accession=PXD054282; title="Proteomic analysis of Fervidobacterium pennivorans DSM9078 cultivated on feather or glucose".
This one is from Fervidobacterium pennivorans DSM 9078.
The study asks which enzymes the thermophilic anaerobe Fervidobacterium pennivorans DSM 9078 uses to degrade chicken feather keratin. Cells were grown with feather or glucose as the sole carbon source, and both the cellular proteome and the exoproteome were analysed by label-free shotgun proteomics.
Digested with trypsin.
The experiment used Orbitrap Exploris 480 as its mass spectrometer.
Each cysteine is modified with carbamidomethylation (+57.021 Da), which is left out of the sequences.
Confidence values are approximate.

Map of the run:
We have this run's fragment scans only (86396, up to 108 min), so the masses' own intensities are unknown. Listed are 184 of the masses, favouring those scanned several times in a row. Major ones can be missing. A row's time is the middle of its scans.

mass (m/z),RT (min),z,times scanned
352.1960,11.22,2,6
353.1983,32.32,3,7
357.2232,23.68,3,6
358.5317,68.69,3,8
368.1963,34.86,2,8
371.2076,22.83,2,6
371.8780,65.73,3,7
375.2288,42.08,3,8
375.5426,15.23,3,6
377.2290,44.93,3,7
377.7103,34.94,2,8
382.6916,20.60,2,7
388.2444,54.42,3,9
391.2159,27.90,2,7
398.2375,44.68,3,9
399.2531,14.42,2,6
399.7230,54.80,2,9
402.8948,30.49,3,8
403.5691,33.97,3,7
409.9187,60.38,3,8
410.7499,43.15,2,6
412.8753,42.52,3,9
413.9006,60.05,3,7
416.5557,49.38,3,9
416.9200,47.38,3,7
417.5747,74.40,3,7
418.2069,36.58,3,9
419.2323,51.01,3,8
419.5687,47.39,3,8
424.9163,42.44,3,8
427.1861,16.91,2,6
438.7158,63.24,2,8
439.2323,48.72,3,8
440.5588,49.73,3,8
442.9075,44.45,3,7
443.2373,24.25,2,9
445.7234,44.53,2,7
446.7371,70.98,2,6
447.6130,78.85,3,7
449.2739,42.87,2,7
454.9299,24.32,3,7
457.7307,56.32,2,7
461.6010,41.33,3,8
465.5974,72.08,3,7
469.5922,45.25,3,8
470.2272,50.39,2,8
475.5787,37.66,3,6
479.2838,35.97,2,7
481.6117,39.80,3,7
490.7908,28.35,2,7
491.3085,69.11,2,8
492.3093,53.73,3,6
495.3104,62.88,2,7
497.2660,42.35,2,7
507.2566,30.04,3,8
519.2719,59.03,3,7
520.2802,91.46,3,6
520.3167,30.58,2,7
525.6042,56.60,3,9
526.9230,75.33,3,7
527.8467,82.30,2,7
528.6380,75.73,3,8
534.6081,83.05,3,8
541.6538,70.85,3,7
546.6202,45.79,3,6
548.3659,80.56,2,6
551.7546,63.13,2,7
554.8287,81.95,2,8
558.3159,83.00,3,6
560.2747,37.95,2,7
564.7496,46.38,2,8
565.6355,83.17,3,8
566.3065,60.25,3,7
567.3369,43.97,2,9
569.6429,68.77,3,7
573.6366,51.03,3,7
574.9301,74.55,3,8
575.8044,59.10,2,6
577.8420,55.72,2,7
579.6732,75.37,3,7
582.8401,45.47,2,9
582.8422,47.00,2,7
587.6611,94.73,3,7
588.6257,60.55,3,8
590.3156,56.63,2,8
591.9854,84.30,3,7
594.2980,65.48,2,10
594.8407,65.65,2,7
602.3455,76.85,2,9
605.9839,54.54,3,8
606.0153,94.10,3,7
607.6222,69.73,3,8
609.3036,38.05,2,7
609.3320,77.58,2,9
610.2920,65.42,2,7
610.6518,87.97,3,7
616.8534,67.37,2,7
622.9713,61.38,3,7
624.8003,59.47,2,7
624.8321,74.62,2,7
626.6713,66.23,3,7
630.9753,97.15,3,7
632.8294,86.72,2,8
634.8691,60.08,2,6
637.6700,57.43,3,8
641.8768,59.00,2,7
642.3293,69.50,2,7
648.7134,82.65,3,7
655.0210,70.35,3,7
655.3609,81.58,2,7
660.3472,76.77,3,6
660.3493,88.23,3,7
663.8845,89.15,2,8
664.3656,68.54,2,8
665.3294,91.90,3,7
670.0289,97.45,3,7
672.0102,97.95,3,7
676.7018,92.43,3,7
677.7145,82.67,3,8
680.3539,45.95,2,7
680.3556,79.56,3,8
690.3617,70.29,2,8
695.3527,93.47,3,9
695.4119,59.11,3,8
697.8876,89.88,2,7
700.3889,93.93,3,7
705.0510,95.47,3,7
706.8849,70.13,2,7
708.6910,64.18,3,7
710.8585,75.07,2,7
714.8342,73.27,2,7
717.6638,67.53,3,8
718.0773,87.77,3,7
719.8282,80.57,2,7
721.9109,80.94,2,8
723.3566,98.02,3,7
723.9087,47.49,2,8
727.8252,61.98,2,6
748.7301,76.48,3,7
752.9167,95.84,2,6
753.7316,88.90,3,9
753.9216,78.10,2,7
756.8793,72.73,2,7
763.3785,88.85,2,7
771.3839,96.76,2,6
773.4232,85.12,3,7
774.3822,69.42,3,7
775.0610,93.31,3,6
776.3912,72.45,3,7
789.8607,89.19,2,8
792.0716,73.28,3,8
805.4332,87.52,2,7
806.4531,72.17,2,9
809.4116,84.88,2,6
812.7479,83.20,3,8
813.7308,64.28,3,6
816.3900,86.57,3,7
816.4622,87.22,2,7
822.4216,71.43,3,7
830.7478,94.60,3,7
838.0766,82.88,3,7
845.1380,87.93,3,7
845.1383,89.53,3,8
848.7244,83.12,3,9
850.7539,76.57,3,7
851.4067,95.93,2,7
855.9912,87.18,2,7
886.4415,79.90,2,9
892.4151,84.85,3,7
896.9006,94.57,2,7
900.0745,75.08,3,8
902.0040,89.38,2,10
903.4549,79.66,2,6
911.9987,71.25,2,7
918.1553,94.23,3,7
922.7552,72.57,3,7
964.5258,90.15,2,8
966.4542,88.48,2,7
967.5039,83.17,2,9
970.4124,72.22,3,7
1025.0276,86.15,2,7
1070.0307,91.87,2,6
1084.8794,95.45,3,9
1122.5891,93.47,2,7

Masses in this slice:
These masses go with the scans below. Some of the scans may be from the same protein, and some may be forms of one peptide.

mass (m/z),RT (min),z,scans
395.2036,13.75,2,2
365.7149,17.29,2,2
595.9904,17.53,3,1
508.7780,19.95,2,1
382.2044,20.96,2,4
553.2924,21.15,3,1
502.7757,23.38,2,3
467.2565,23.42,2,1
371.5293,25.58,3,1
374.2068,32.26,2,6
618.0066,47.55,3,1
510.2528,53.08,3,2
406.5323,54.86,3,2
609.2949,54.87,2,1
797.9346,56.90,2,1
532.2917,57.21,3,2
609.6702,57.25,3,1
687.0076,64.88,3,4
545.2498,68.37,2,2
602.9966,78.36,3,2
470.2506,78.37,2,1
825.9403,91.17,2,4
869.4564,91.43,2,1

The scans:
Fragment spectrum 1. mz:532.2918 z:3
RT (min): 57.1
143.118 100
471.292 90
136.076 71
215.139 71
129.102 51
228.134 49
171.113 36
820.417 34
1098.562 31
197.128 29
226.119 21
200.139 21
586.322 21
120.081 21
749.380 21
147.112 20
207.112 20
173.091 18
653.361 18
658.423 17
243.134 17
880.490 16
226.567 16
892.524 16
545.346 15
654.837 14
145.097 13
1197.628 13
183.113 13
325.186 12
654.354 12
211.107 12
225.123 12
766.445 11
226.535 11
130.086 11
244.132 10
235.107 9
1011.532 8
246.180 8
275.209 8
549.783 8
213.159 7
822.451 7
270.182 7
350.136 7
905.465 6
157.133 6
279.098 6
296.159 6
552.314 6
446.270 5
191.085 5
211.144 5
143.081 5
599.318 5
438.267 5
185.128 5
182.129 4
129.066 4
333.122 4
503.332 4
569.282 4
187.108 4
Matches:
- GIVQVSMNLTNYKK, probability 99%
Assignments:
ion	m/z
y1-H2O	129.10
y1-NH3	130.09
immonium Y	136.08
a2	143.12
y1	147.11
b2	171.11
b3	270.18
y2	275.21
internal-SMN	333.12
y3	438.27
y9²⁺	549.78
y4	552.31
y10²⁺	599.32
y5	653.36
y11-NH3²⁺	654.84
y6	766.45
y7	880.49
y8	1011.53
y9	1098.56
y10	1197.63

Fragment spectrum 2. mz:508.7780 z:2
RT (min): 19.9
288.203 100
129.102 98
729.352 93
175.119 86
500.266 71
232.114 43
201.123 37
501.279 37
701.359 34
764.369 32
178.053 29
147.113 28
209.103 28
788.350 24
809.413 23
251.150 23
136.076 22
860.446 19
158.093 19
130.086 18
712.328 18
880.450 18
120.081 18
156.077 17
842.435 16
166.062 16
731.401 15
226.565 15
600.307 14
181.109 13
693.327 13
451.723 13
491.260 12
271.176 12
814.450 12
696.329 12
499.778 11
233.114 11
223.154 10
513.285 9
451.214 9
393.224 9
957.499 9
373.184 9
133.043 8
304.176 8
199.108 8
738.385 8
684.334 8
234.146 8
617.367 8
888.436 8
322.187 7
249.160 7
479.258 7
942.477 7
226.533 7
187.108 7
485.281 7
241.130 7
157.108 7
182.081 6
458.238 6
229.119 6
Matches:
- RENLSEIR, probability 99%
Assignments:
ion	m/z
y1-H2O	157.11
y1-NH3	158.09
y1	175.12
y2-NH3	271.18
y2	288.20
p-NH3²⁺	500.27
b5	600.31
y5	617.37
a6	701.36
b6-NH3	712.33
b6	729.35
y6	731.40
b7	842.44
y7	860.45

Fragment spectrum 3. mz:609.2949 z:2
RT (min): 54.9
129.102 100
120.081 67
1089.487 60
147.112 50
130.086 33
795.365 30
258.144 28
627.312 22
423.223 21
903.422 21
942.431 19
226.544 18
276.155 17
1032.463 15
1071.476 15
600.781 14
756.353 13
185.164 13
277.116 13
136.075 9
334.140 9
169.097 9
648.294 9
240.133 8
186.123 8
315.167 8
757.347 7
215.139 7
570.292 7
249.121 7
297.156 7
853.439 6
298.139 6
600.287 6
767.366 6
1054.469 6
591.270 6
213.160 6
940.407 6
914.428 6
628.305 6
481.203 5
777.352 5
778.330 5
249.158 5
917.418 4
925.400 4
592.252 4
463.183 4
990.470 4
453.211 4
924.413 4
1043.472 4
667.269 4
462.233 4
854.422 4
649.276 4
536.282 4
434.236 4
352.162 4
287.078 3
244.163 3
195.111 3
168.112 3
Matches:
- KGEFEGFFEK, probability 99%
Assignments:
ion	m/z
immonium F	120.08
y1-H2O	129.10
y1-NH3	130.09
y1	147.11
b2-H2O	168.11
b2-NH3	169.10
b2	186.12
internal-EF-CO	249.12
y2-H2O	258.14
y2	276.16
internal-EF	277.12
b3-H2O	297.16
b3-NH3	298.14
b3	315.17
internal-GEF	334.14
internal-GFF	352.16
y3	423.22
a4	434.24
b4	462.23
internal-GEFE	463.18
internal-FEGF	481.20
y4	570.29
b5	591.27
p-H2O²⁺	600.29
p-NH3²⁺	600.78
y5	627.31
b6	648.29
y6	756.35
a7	767.37
b7-H2O	777.35
b7-NH3	778.33
b7	795.37
y7	903.42
b8-H2O	924.41
b8-NH3	925.40
b8	942.43
y8	1032.46
b9	1071.48
y9	1089.49

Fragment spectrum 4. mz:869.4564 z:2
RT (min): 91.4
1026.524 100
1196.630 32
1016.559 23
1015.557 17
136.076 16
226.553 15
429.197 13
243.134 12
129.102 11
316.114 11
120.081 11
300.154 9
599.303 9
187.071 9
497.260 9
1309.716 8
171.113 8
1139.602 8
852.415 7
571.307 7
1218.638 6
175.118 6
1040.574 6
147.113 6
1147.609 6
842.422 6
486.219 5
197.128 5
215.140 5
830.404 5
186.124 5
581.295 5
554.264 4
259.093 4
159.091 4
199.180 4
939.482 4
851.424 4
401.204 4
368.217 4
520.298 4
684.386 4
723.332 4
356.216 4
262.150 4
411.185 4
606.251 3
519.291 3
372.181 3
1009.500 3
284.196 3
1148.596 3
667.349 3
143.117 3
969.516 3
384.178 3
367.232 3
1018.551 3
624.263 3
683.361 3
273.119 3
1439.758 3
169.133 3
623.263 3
Matches:
- IGEELGIPVYLYERS, probability 99%
Assignments:
ion	m/z
immonium Y	136.08
a2	143.12
internal-PV-CO	169.13
b2	171.11
internal-GE	187.07
internal-PV	197.13
internal-EL-CO	215.14
internal-EL	243.13
internal-EE	259.09
y2	262.15
internal-LGI	284.20
b3	300.15
internal-GEE	316.11
internal-GIPV	367.23
a4	401.20
b4-H2O	411.19
b4	429.20
y4	554.26
a6	571.31
b6-H2O	581.30
b6	599.30
y5	667.35
y6	830.40
y8-NH3	1009.50
y8	1026.52
y9	1139.60
y10	1196.63
y11	1309.72

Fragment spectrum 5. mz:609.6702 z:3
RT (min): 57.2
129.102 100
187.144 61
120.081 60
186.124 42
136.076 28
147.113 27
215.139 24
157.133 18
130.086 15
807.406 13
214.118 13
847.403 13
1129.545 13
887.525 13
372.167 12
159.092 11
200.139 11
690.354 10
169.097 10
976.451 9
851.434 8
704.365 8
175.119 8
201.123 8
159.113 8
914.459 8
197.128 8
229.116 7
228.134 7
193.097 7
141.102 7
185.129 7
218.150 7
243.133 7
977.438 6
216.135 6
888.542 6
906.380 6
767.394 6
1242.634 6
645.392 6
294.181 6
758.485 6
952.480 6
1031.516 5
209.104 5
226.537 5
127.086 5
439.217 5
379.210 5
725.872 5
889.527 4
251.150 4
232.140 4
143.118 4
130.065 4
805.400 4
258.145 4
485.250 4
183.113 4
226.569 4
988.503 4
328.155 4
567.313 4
Matches:
- NVNLGTNNIEIADKIAK, probability 90%
Assignments:
ion	m/z
y1-H2O	129.10
y1-NH3	130.09
y1	147.11
a2	186.12
y2-H2O	200.14
y2-NH3	201.12
b2	214.12
y2	218.15
y6	645.39
y7	758.49
y8	887.53

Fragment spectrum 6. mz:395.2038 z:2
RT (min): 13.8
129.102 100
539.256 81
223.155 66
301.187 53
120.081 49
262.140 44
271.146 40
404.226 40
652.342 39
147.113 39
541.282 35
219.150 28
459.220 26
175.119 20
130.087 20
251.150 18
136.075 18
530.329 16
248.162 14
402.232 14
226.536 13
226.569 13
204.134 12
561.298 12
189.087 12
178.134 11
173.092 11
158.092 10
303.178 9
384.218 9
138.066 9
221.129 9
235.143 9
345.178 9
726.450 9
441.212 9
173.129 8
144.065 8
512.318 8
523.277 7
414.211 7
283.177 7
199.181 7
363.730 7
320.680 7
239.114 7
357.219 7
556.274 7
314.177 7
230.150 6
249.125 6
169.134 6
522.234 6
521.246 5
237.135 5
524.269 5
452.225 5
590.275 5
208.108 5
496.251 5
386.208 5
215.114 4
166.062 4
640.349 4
Matches:
- HISGGYR, probability 95%
Assignments:
ion	m/z
immonium Y	136.08
y1-NH3	158.09
y1	175.12
a2	223.16
b2	251.15
b5	452.23
y5-H2O	521.25
y5-NH3	522.23
y5	539.26
y6	652.34
Further peaks fit a co-eluting peptide: DTKNPVKTPGK (3+), giving y1 147.11, y2 204.13, y3 301.19, b3 345.18, y4 402.23, b4 459.22, y5 530.33, b5 556.27, y7 726.45

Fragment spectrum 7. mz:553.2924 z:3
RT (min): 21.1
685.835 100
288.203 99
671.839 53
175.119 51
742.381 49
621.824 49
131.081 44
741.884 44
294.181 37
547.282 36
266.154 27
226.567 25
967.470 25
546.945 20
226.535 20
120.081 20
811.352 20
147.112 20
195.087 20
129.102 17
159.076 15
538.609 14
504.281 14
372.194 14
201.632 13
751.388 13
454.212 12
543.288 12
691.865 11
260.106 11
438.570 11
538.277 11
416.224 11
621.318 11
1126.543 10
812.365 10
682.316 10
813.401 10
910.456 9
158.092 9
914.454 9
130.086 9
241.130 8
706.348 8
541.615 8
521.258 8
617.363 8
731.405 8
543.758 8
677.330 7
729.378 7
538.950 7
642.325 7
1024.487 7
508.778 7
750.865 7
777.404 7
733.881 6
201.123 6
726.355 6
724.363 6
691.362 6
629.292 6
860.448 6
Against scan 2, the neutral mass is about 641.31 Da heavier. Recurring here: that scan's y1, y2, y5, y6 and y7.
Matches:
- SATRPERENLSEIR, probability 99%
Assignments:
ion	m/z
a2	131.08
y1-NH3	158.09
b2	159.08
y1	175.12
internal-LS	201.12
y2	288.20
b4	416.22
y4	504.28
y8²⁺	508.78
b9²⁺	521.26
p-H2O³⁺	547.28
y5	617.36
b11²⁺	621.32
y10²⁺	621.82
b6	642.33
b12-NH3²⁺	677.33
b12²⁺	685.84
y11-NH3²⁺	691.36
y6	731.41
y12-NH3²⁺	741.88
b13²⁺	742.38
y13-NH3²⁺	777.40
y7	860.45
b9-NH3	1024.49

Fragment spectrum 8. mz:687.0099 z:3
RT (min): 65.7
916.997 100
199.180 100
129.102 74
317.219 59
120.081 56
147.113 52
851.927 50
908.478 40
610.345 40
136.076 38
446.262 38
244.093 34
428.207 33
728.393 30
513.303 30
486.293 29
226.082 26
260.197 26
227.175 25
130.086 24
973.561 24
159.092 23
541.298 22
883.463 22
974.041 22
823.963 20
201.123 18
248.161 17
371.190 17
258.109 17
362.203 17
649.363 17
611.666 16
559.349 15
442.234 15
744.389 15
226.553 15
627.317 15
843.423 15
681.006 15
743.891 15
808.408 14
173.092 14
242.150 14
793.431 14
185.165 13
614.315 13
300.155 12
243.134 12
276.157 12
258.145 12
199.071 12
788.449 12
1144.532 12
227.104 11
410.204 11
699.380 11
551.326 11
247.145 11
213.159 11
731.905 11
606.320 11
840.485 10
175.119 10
Relative to scan 3, the neutral mass is about 841.43 Da heavier. Recurring here: that scan's y1, y2 and y5.
Matches:
- ENLSEIRKGEFEGFFEK, probability 90%
Assignments:
ion	m/z
immonium F	120.08
y1-H2O	129.10
y1-NH3	130.09
y1	147.11
b2-H2O	226.08
b2	244.09
y2-H2O	258.15
y2	276.16
y5	627.32
p-H2O³⁺	681.01
y12²⁺	743.89
y12²⁺ isotope	744.39
y13²⁺	808.41
y14-NH3²⁺	843.42
y14²⁺	851.93
y15²⁺	908.48

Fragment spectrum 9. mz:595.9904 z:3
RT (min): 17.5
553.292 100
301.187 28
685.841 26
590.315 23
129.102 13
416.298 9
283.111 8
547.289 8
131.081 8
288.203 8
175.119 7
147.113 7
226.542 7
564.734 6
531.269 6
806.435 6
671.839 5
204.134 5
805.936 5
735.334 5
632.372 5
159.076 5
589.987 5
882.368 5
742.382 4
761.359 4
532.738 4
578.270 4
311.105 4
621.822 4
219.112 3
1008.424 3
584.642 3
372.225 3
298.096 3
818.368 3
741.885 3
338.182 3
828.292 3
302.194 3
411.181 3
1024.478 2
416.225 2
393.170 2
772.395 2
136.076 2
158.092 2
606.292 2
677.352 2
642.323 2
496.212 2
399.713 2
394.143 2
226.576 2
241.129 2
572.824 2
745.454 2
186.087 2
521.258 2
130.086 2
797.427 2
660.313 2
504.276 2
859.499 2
Compared with scan 7, the neutral mass is about 128.09 Da heavier. Recurring here: scan 7's b2, b4, b6, b9²⁺, b12²⁺ and b13²⁺. Shifted by that mass, divided by the ion's charge: scan 7's y2 to 416.30 (y3 here), y4 to 632.37 (y5 here), y5 to 745.45 (y6 here), y6 to 859.50 (y7 here), y8²⁺ to 572.82 (y9²⁺ here).
Matches:
- SATRPERENLSEIRK, probability 99%
Assignments:
ion	m/z
y1-H2O	129.10
y1-NH3	130.09
a2	131.08
y1	147.11
b2	159.08
b7²⁺	399.71
b4	416.23
y3	416.30
b9²⁺	521.26
y9²⁺	572.82
p-H2O³⁺	589.99
p-NH3³⁺	590.32
y5	632.37
b6	642.32
b12²⁺	685.84
b13²⁺	742.38
y6	745.45
y13-NH3²⁺	805.94
y13-NH3²⁺ isotope	806.44
y7	859.50
b9-NH3	1024.48

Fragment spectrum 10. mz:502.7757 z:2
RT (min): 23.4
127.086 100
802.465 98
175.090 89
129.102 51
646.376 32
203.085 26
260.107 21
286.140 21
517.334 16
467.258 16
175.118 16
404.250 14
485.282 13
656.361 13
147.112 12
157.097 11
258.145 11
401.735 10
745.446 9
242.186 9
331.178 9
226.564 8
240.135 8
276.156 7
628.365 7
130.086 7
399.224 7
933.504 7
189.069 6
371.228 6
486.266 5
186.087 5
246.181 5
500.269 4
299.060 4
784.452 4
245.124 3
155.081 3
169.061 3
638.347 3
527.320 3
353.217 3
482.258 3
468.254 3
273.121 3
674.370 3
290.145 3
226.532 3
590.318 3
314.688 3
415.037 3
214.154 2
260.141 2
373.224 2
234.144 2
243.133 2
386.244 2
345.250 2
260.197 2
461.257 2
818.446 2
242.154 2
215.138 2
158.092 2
Matches:
- AMGVELKEK, probability 99%
Assignments:
ion	m/z
y1-H2O	129.10
y1-NH3	130.09
y1	147.11
internal-GV	157.10
a2	175.09
internal-MG	189.07
b2	203.09
internal-EL-CO	215.14
internal-LK	242.19
internal-EL	243.13
y2-H2O	258.15
b3	260.11
y2	276.16
internal-GVE	286.14
y5-H2O²⁺	314.69
internal-ELK-H2O	353.22
internal-ELK	371.23
y6²⁺	373.22
y3-H2O	386.24
internal-GVEL	399.22
y7²⁺	401.74
y3	404.25
y8²⁺	467.26
internal-ELKE	500.27
y4	517.33
y5-H2O	628.37
y5	646.38
y6	745.45
y7-H2O	784.45
y7	802.47
y8	933.50

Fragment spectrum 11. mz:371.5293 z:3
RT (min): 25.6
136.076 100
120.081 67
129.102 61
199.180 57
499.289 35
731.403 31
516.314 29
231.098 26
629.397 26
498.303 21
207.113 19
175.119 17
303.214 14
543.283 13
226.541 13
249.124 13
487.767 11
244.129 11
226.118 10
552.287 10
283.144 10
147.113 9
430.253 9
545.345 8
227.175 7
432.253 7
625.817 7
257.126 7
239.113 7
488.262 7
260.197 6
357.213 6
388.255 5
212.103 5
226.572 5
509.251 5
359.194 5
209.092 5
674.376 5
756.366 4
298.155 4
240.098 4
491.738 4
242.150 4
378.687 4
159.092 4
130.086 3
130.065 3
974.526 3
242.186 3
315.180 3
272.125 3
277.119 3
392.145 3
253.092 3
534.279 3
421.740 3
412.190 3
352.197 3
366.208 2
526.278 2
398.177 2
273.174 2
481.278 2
Matches:
- IKDPNWKPD, probability 40%
Assignments:
ion	m/z
immonium W	159.09
y2	231.10
b2	242.19
b3	357.21
y3	359.19
y6²⁺	378.69
y8-NH3²⁺	491.74
y6	756.37

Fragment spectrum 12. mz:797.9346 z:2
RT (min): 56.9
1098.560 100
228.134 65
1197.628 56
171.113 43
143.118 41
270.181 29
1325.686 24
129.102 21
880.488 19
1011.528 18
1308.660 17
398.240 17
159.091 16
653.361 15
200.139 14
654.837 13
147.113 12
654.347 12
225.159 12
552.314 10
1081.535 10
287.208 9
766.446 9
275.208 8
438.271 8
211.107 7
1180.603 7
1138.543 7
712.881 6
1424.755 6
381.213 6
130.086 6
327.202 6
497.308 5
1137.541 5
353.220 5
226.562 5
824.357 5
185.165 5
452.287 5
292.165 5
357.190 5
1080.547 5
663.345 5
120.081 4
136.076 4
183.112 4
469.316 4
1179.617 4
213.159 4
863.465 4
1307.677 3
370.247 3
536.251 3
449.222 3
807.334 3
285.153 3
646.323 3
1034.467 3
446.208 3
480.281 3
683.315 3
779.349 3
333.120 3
The same neutral mass as scan 1, in a different charge state and at about the same time. Recurring here: that scan's y3, y4, y5, y6, y7, y8, y9 and y10.
Matches:
- GIVQVSMNLTNYKK, probability 99%
Assignments:
ion	m/z
y1-H2O	129.10
y1-NH3	130.09
immonium Y	136.08
a2	143.12
y1	147.11
b2	171.11
internal-IV-CO	185.17
internal-VQ-CO	200.14
internal-IV	213.16
internal-VQ	228.13
b3	270.18
y2	275.21
internal-YK	292.17
internal-VQV	327.20
internal-SMN	333.12
a4	370.25
b4-NH3	381.21
b4	398.24
y3	438.27
internal-QVSM	446.21
a5	469.32
b5-NH3	480.28
b5	497.31
y4	552.31
y5	653.36
y11-H2O²⁺	654.35
y11-NH3²⁺	654.84
y11²⁺	663.35
y12²⁺	712.88
y6	766.45
y7-NH3	863.47
y7	880.49
y8	1011.53
y9-H2O	1080.55
y9-NH3	1081.54
y9	1098.56
y10-H2O	1179.62
y10-NH3	1180.60
y10	1197.63
y11-H2O	1307.68
y11-NH3	1308.66
y11	1325.69
y12	1424.76

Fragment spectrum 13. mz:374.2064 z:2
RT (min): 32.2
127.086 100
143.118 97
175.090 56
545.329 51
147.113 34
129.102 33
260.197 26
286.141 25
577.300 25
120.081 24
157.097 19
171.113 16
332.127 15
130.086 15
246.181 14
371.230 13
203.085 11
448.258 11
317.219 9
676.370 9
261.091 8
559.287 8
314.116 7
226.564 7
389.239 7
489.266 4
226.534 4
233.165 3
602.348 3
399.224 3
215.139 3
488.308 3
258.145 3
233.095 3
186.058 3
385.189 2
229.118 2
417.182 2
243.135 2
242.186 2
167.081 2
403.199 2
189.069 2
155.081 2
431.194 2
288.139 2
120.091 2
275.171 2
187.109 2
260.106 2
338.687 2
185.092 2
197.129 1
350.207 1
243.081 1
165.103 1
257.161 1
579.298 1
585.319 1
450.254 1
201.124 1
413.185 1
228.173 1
Relative to scan 10, the neutral mass is about 257.14 Da lighter. The peaks in common include scan 10's b2, b3 and y1. Shifted by that mass: that scan's y4 to 260.20 (y2 here), y5 to 389.24 (y3 here), y6 to 488.31 (y4 here), y7 to 545.33 (y5 here), y8 to 676.37 (y6 here).
Matches:
- AMGVELK, probability 99%
Assignments:
ion	m/z
y1-H2O	129.10
y1-NH3	130.09
y1	147.11
a2	175.09
b2	203.09
y2-H2O	242.19
b3	260.11
y2	260.20
internal-GVE	286.14
internal-MGV	288.14
y6²⁺	338.69
y3-H2O	371.23
y3	389.24
internal-GVEL	399.22
internal-MGVE	417.18
y4	488.31
y5	545.33
y6	676.37
Further peaks fit a co-eluting peptide: GLEMAVK (2+), giving b2 171.11, y2 246.18, y3 317.22, b4 431.19, y4 448.26, y5 577.30

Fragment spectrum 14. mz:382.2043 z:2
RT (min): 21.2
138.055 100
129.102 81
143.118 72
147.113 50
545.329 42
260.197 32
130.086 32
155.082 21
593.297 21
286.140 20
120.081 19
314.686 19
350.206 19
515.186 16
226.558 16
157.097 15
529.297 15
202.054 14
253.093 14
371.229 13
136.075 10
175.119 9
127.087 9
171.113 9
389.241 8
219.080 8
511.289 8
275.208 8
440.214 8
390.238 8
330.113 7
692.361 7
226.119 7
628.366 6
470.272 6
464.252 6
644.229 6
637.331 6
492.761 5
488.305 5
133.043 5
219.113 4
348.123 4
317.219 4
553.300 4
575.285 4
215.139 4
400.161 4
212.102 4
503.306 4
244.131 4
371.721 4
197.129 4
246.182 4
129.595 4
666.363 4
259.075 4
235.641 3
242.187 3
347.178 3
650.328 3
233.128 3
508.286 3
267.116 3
Relative to scan 13, this peptide measures about 16.00 Da heavier. The peaks in common include scan 13's y1, y2, y3, y4 and y5. Moved by the same mass: that scan's b2 to 219.08, y6 to 692.36.
Matches:
- AM(+15.99)GVELK, probability 99%
Assignments:
ion	m/z
y1-H2O	129.10
y1-NH3	130.09
y1	147.11
b2-CH4SO	155.08
b3-CH4SO	212.10
b2	219.08
y2-H2O	242.19
y2	260.20
internal-GVE	286.14
p-CH4SO²⁺	350.21
y3-H2O	371.23
y3	389.24
b5-CH4SO	440.21
y4	488.31
y5	545.33
b6-CH4SO	553.30
y6-CH4SO	628.37
y6	692.36
Further peaks fit a co-eluting peptide: HDFDELDKK (3+), giving b2 253.09, y2 275.21, y3 390.24, b3 400.16, b4 515.19, b5 644.23

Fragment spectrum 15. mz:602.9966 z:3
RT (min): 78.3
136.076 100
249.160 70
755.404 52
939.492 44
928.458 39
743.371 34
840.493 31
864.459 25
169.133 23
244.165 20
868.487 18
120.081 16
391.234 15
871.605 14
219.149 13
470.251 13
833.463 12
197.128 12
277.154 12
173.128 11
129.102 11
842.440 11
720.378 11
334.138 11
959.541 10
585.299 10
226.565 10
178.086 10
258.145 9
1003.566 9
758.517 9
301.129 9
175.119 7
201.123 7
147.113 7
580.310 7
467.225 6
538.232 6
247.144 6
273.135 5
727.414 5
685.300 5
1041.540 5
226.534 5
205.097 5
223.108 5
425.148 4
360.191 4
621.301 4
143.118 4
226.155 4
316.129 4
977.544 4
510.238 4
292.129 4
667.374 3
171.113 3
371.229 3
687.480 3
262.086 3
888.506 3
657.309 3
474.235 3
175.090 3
Matches:
- RIGEELGIPVYLYER, probability 99%
Assignments:
ion	m/z
immonium Y	136.08
y1	175.12
internal-PVY	360.19
y3	467.23
y7²⁺	470.25
y4	580.31
b5	585.30
a7	727.41
y5	743.37
b7	755.40
a8	840.49
y6	842.44
b8	868.49
y7	939.49
Further peaks fit a co-eluting peptide: YLGGM(+15.99)YIFPK (2+), giving y1 147.11, y2 244.17, b2 277.15, y3 391.23, b5 538.23, y8 928.46, y9 1041.54

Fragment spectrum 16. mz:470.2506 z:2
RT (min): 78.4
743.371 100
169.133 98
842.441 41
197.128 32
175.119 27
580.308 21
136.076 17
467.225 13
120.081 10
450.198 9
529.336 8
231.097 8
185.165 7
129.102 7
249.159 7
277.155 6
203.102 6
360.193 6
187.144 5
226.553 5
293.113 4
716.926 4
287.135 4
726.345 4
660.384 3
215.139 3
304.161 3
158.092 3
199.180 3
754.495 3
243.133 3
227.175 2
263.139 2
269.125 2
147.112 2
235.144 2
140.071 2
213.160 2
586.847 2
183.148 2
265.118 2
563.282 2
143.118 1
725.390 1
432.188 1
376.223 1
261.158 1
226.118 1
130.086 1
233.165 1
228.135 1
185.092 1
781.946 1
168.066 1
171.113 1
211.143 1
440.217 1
Against scan 15, this peptide measures about 867.48 Da lighter. The peaks in common include scan 15's y1, y3, y4, y5 and y6.
Matches:
- PVYLYER, probability 99%
Assignments:
ion	m/z
immonium Y	136.08
y1-NH3	158.09
a2	169.13
y1	175.12
b2	197.13
internal-VY-CO	235.14
internal-YL-CO	249.16
internal-VY	263.14
internal-YE-CO	265.12
internal-YL	277.16
y2-NH3	287.14
internal-YE	293.11
y2	304.16
b3	360.19
internal-VYL	376.22
internal-YLY	440.22
y3-NH3	450.20
y3	467.23
y4-NH3	563.28
y4	580.31
y5-NH3	726.35
y5	743.37
y6	842.44

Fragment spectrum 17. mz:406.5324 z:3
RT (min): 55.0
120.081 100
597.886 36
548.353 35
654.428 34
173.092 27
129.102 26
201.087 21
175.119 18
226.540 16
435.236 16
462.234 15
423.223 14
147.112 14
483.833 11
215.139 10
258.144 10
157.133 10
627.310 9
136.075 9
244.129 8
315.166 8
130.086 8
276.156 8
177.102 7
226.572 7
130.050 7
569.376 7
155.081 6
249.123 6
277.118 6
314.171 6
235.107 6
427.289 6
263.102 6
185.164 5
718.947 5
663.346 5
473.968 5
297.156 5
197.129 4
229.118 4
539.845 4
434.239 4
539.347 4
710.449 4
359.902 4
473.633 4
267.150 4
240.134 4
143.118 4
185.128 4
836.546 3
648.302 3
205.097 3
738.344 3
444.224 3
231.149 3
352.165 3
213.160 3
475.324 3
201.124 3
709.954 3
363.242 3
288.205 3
The same neutral mass as scan 3, at another charge and at about the same time. The peaks in common include scan 3's b3, b4, b6, y1, y2, y3 and y5.
Matches:
- KGEFEGFFEK, probability 99%
Assignments:
ion	m/z
immonium F	120.08
y1-H2O	129.10
y1-NH3	130.09
y1	147.11
y2-H2O	258.14
y2	276.16
b3-H2O	297.16
b3	315.17
internal-GFF	352.17
y3	423.22
a4	434.24
b4-H2O	444.22
b4	462.23
y5	627.31
b6	648.30
y6-H2O	738.34

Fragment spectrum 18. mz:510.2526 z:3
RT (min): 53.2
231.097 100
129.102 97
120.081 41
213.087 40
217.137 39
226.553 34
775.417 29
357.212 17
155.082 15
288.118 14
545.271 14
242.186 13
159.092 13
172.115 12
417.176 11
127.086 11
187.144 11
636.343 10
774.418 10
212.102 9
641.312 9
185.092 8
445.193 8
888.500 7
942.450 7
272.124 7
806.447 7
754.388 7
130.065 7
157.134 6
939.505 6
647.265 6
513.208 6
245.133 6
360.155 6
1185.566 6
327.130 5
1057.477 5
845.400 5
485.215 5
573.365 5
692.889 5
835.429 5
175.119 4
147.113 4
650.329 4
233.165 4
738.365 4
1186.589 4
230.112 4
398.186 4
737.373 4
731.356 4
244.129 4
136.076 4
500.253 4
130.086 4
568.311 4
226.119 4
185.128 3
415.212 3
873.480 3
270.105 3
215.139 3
Matches:
- IKDPNWKPDFGPD, probability 99%
Assignments:
ion	m/z
immonium F	120.08
immonium W	159.09
y2-H2O	213.09
y2	231.10
b2	242.19
y3-H2O	270.11
y3	288.12
internal-DPN	327.13
b3	357.21
internal-PDF	360.16
y4-H2O	417.18
internal-DPNW	513.21
b5	568.31
b11-NH3²⁺	641.31
y6	647.27
b6-NH3	737.37
b6	754.39
y9-H2O	1057.48

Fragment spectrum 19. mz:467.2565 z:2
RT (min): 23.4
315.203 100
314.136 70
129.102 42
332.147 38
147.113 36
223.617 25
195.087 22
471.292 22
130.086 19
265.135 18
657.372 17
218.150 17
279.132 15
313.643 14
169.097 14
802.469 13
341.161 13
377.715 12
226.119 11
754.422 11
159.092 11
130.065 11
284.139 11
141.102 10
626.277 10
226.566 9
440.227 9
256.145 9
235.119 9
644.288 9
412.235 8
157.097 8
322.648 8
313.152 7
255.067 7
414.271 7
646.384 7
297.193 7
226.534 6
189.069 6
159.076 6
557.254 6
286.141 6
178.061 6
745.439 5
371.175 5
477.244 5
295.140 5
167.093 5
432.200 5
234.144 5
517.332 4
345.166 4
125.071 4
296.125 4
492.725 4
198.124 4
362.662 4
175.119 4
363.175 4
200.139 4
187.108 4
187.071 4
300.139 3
Compared with scan 10, the neutral mass is about 71.04 Da lighter. Recurring here: that scan's y1, y4, y5, y6 and y7. Shifted by that mass: scan 10's b3 to 189.07 (b2 here).
Matches:
- MGVELKEK, probability 85%
Assignments:
ion	m/z
y1-H2O	129.10
y1-NH3	130.09
y1	147.11
b2	189.07
y4	517.33
y5	646.38
y6	745.44
y7	802.47

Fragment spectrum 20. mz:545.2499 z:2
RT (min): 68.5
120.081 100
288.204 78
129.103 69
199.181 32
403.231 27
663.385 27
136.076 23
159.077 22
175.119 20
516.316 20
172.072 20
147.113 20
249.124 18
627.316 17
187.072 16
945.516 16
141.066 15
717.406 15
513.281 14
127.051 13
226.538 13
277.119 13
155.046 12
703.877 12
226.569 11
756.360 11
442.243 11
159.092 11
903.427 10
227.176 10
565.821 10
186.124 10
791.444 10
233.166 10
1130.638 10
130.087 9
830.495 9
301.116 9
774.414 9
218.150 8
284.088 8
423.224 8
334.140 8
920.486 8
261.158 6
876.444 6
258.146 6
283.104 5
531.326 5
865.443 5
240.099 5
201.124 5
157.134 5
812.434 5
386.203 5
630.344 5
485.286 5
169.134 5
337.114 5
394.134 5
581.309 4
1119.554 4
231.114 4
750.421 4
Relative to scan 3, this peptide measures about 128.09 Da lighter. Recurring here: that scan's y1, y3, y5, y6 and y7. Shifted by that mass: scan 3's b3 to 187.07 (b2 here), b4 to 334.14 (b3 here).
Matches:
- GEFEGFFEK, probability 99%
Assignments:
ion	m/z
immonium F	120.08
y1-H2O	129.10
y1-NH3	130.09
y1	147.11
a2	159.08
b2	187.07
y2-H2O	258.15
b3	334.14
y3	423.22
y5	627.32
y6	756.36
y7	903.43
Further peaks fit a co-eluting peptide: ILFEGKDIWKDIR (3+), giving y1 175.12, b2 227.18, y2 288.20, y3 403.23, y4 531.33, y5 717.41, y6 830.50, y7 945.52, y9 1130.64

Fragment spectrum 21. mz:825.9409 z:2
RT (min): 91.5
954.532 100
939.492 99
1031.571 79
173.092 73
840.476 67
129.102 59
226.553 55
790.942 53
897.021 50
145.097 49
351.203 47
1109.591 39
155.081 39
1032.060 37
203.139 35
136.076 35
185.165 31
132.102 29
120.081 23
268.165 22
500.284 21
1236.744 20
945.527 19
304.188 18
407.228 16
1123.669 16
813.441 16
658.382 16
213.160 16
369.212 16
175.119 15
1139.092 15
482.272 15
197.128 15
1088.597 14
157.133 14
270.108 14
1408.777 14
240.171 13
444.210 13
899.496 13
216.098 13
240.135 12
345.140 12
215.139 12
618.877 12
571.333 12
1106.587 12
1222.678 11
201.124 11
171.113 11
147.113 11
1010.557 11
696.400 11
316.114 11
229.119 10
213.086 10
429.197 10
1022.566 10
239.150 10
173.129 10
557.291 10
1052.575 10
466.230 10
Compared with scan 4, the neutral mass is about 87.03 Da lighter. Shared peaks include scan 4's b2 and b4. Shifted by that mass: scan 4's y2 to 175.12 (y1 here), y8 to 939.49 (y7 here), y9 to 1052.58 (y8 here), y10 to 1109.59 (y9 here), y11 to 1222.68 (y10 here).
Matches:
- IGEELGIPVYLYER, probability 90%
Assignments:
ion	m/z
immonium Y	136.08
b2	171.11
y1	175.12
b4	429.20
y7	939.49
y8	1052.58
y9	1109.59
y10	1222.68

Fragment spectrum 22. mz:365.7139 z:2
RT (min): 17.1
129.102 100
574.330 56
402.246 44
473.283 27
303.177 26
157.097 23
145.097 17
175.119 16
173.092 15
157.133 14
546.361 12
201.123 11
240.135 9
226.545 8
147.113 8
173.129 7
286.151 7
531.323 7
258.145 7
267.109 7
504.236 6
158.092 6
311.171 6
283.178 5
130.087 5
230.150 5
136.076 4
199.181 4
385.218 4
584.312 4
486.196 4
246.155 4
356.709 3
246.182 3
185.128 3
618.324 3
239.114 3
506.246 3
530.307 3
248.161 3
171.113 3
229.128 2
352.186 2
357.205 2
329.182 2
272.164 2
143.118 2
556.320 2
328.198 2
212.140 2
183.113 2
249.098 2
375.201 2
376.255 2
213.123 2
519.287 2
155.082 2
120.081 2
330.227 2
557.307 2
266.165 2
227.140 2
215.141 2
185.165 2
Matches:
- GVTAVGAR, probability 99%
Assignments:
ion	m/z
a2	129.10
internal-AV-CO	143.12
internal-TA-CO	145.10
internal-TA-H2O	155.08
b2	157.10
y1-NH3	158.09
internal-AV	171.11
internal-TA	173.09
internal-VT-CO	173.13
y1	175.12
internal-VT-H2O	183.11
internal-VT	201.12
y2-NH3	229.13
a3	230.15
b3-H2O	240.14
y2	246.16
b3	258.15
y3-NH3	286.15
y3	303.18
b4-H2O	311.17
y7-H2O²⁺	328.20
b4	329.18
p-H2O²⁺	356.71
y4-NH3	385.22
y4	402.25
y5	473.28
y6-NH3	557.31
y6	574.33

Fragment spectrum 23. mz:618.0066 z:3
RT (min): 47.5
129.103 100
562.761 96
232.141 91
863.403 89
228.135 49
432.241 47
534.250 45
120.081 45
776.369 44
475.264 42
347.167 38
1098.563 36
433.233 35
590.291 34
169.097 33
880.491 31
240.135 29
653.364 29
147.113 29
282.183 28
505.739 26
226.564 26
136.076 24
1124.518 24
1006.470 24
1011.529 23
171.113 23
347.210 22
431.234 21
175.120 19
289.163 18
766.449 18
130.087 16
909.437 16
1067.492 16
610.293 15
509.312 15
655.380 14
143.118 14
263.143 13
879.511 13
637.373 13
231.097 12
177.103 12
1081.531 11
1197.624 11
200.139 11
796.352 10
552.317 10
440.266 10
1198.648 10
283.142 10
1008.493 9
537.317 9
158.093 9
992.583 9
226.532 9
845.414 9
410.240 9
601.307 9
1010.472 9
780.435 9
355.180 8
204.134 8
Compared with scan 12, this peptide measures about 257.14 Da heavier. The peaks in common include scan 12's y1, y4, y5, y6, y7, y8, y9 and y10. Shifted by that mass: that scan's b4 to 655.38 (b6 here).
Matches:
- EKGIVQVSMNLTNYKK, probability 99%
Assignments:
ion	m/z
y1-H2O	129.10
y1-NH3	130.09
immonium Y	136.08
y1	147.11
b2-H2O	240.14
b4-H2O	410.24
y7-NH3²⁺	432.24
b5-H2O	509.31
y4	552.32
b6-H2O	637.37
y5	653.36
b6	655.38
y6	766.45
y7	880.49
y8	1011.53
y9-NH3	1081.53
y9	1098.56
y10	1197.62

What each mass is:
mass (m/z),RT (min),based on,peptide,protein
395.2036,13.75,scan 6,HISGGYR,glutamate formimidoyltransferase (H9UC77)
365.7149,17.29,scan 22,GVTAVGAR,glutamate formimidoyltransferase (H9UC77)
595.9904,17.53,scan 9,SATRPERENLSEIRK,glutamate formimidoyltransferase (H9UC77)
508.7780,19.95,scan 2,RENLSEIR,glutamate formimidoyltransferase (H9UC77)
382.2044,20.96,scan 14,AM(+15.99)GVELK,glutamate formimidoyltransferase (H9UC77)
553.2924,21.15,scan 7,SATRPERENLSEIR,glutamate formimidoyltransferase (H9UC77)
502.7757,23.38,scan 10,AMGVELKEK,glutamate formimidoyltransferase (H9UC77)
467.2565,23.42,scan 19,MGVELKEK,glutamate formimidoyltransferase (H9UC77)
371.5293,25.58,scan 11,IKDPNWKPD (only a guess),"glutamate formimidoyltransferase (H9UC77), if the peptide is right"
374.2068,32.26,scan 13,AMGVELK,glutamate formimidoyltransferase (H9UC77)
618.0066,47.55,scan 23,EKGIVQVSMNLTNYKK,glutamate formimidoyltransferase (H9UC77)
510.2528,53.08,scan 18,IKDPNWKPDFGPD,glutamate formimidoyltransferase (H9UC77)
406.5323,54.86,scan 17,KGEFEGFFEK,glutamate formimidoyltransferase (H9UC77)
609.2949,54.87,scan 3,KGEFEGFFEK,glutamate formimidoyltransferase (H9UC77)
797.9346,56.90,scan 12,GIVQVSMNLTNYKK,glutamate formimidoyltransferase (H9UC77)
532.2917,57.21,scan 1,GIVQVSMNLTNYKK,glutamate formimidoyltransferase (H9UC77)
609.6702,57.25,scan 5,NVNLGTNNIEIADKIAK,glutamate formimidoyltransferase (H9UC77)
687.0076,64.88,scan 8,ENLSEIRKGEFEGFFEK,glutamate formimidoyltransferase (H9UC77)
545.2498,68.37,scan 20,GEFEGFFEK,glutamate formimidoyltransferase (H9UC77)
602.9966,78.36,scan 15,RIGEELGIPVYLYER,glutamate formimidoyltransferase (H9UC77)
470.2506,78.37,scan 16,PVYLYER,glutamate formimidoyltransferase (H9UC77)
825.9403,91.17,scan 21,IGEELGIPVYLYER,glutamate formimidoyltransferase (H9UC77)
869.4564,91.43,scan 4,IGEELGIPVYLYERS,glutamate formimidoyltransferase (H9UC77)

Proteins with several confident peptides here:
- Scans 1, 2, 3, 4, 5, 6, 7, 8, 9, 10, 12, 13, 14, 15, 16, 17, 18, 19, 20, 21, 22 and 23: 19 peptides of glutamate formimidoyltransferase (Ferpe_1011, H9UC77). These scans cover residues 113-164, 171-178, 185-201, 205-211 and 215-237 of its 304 residues. Scan 11 may belong here too.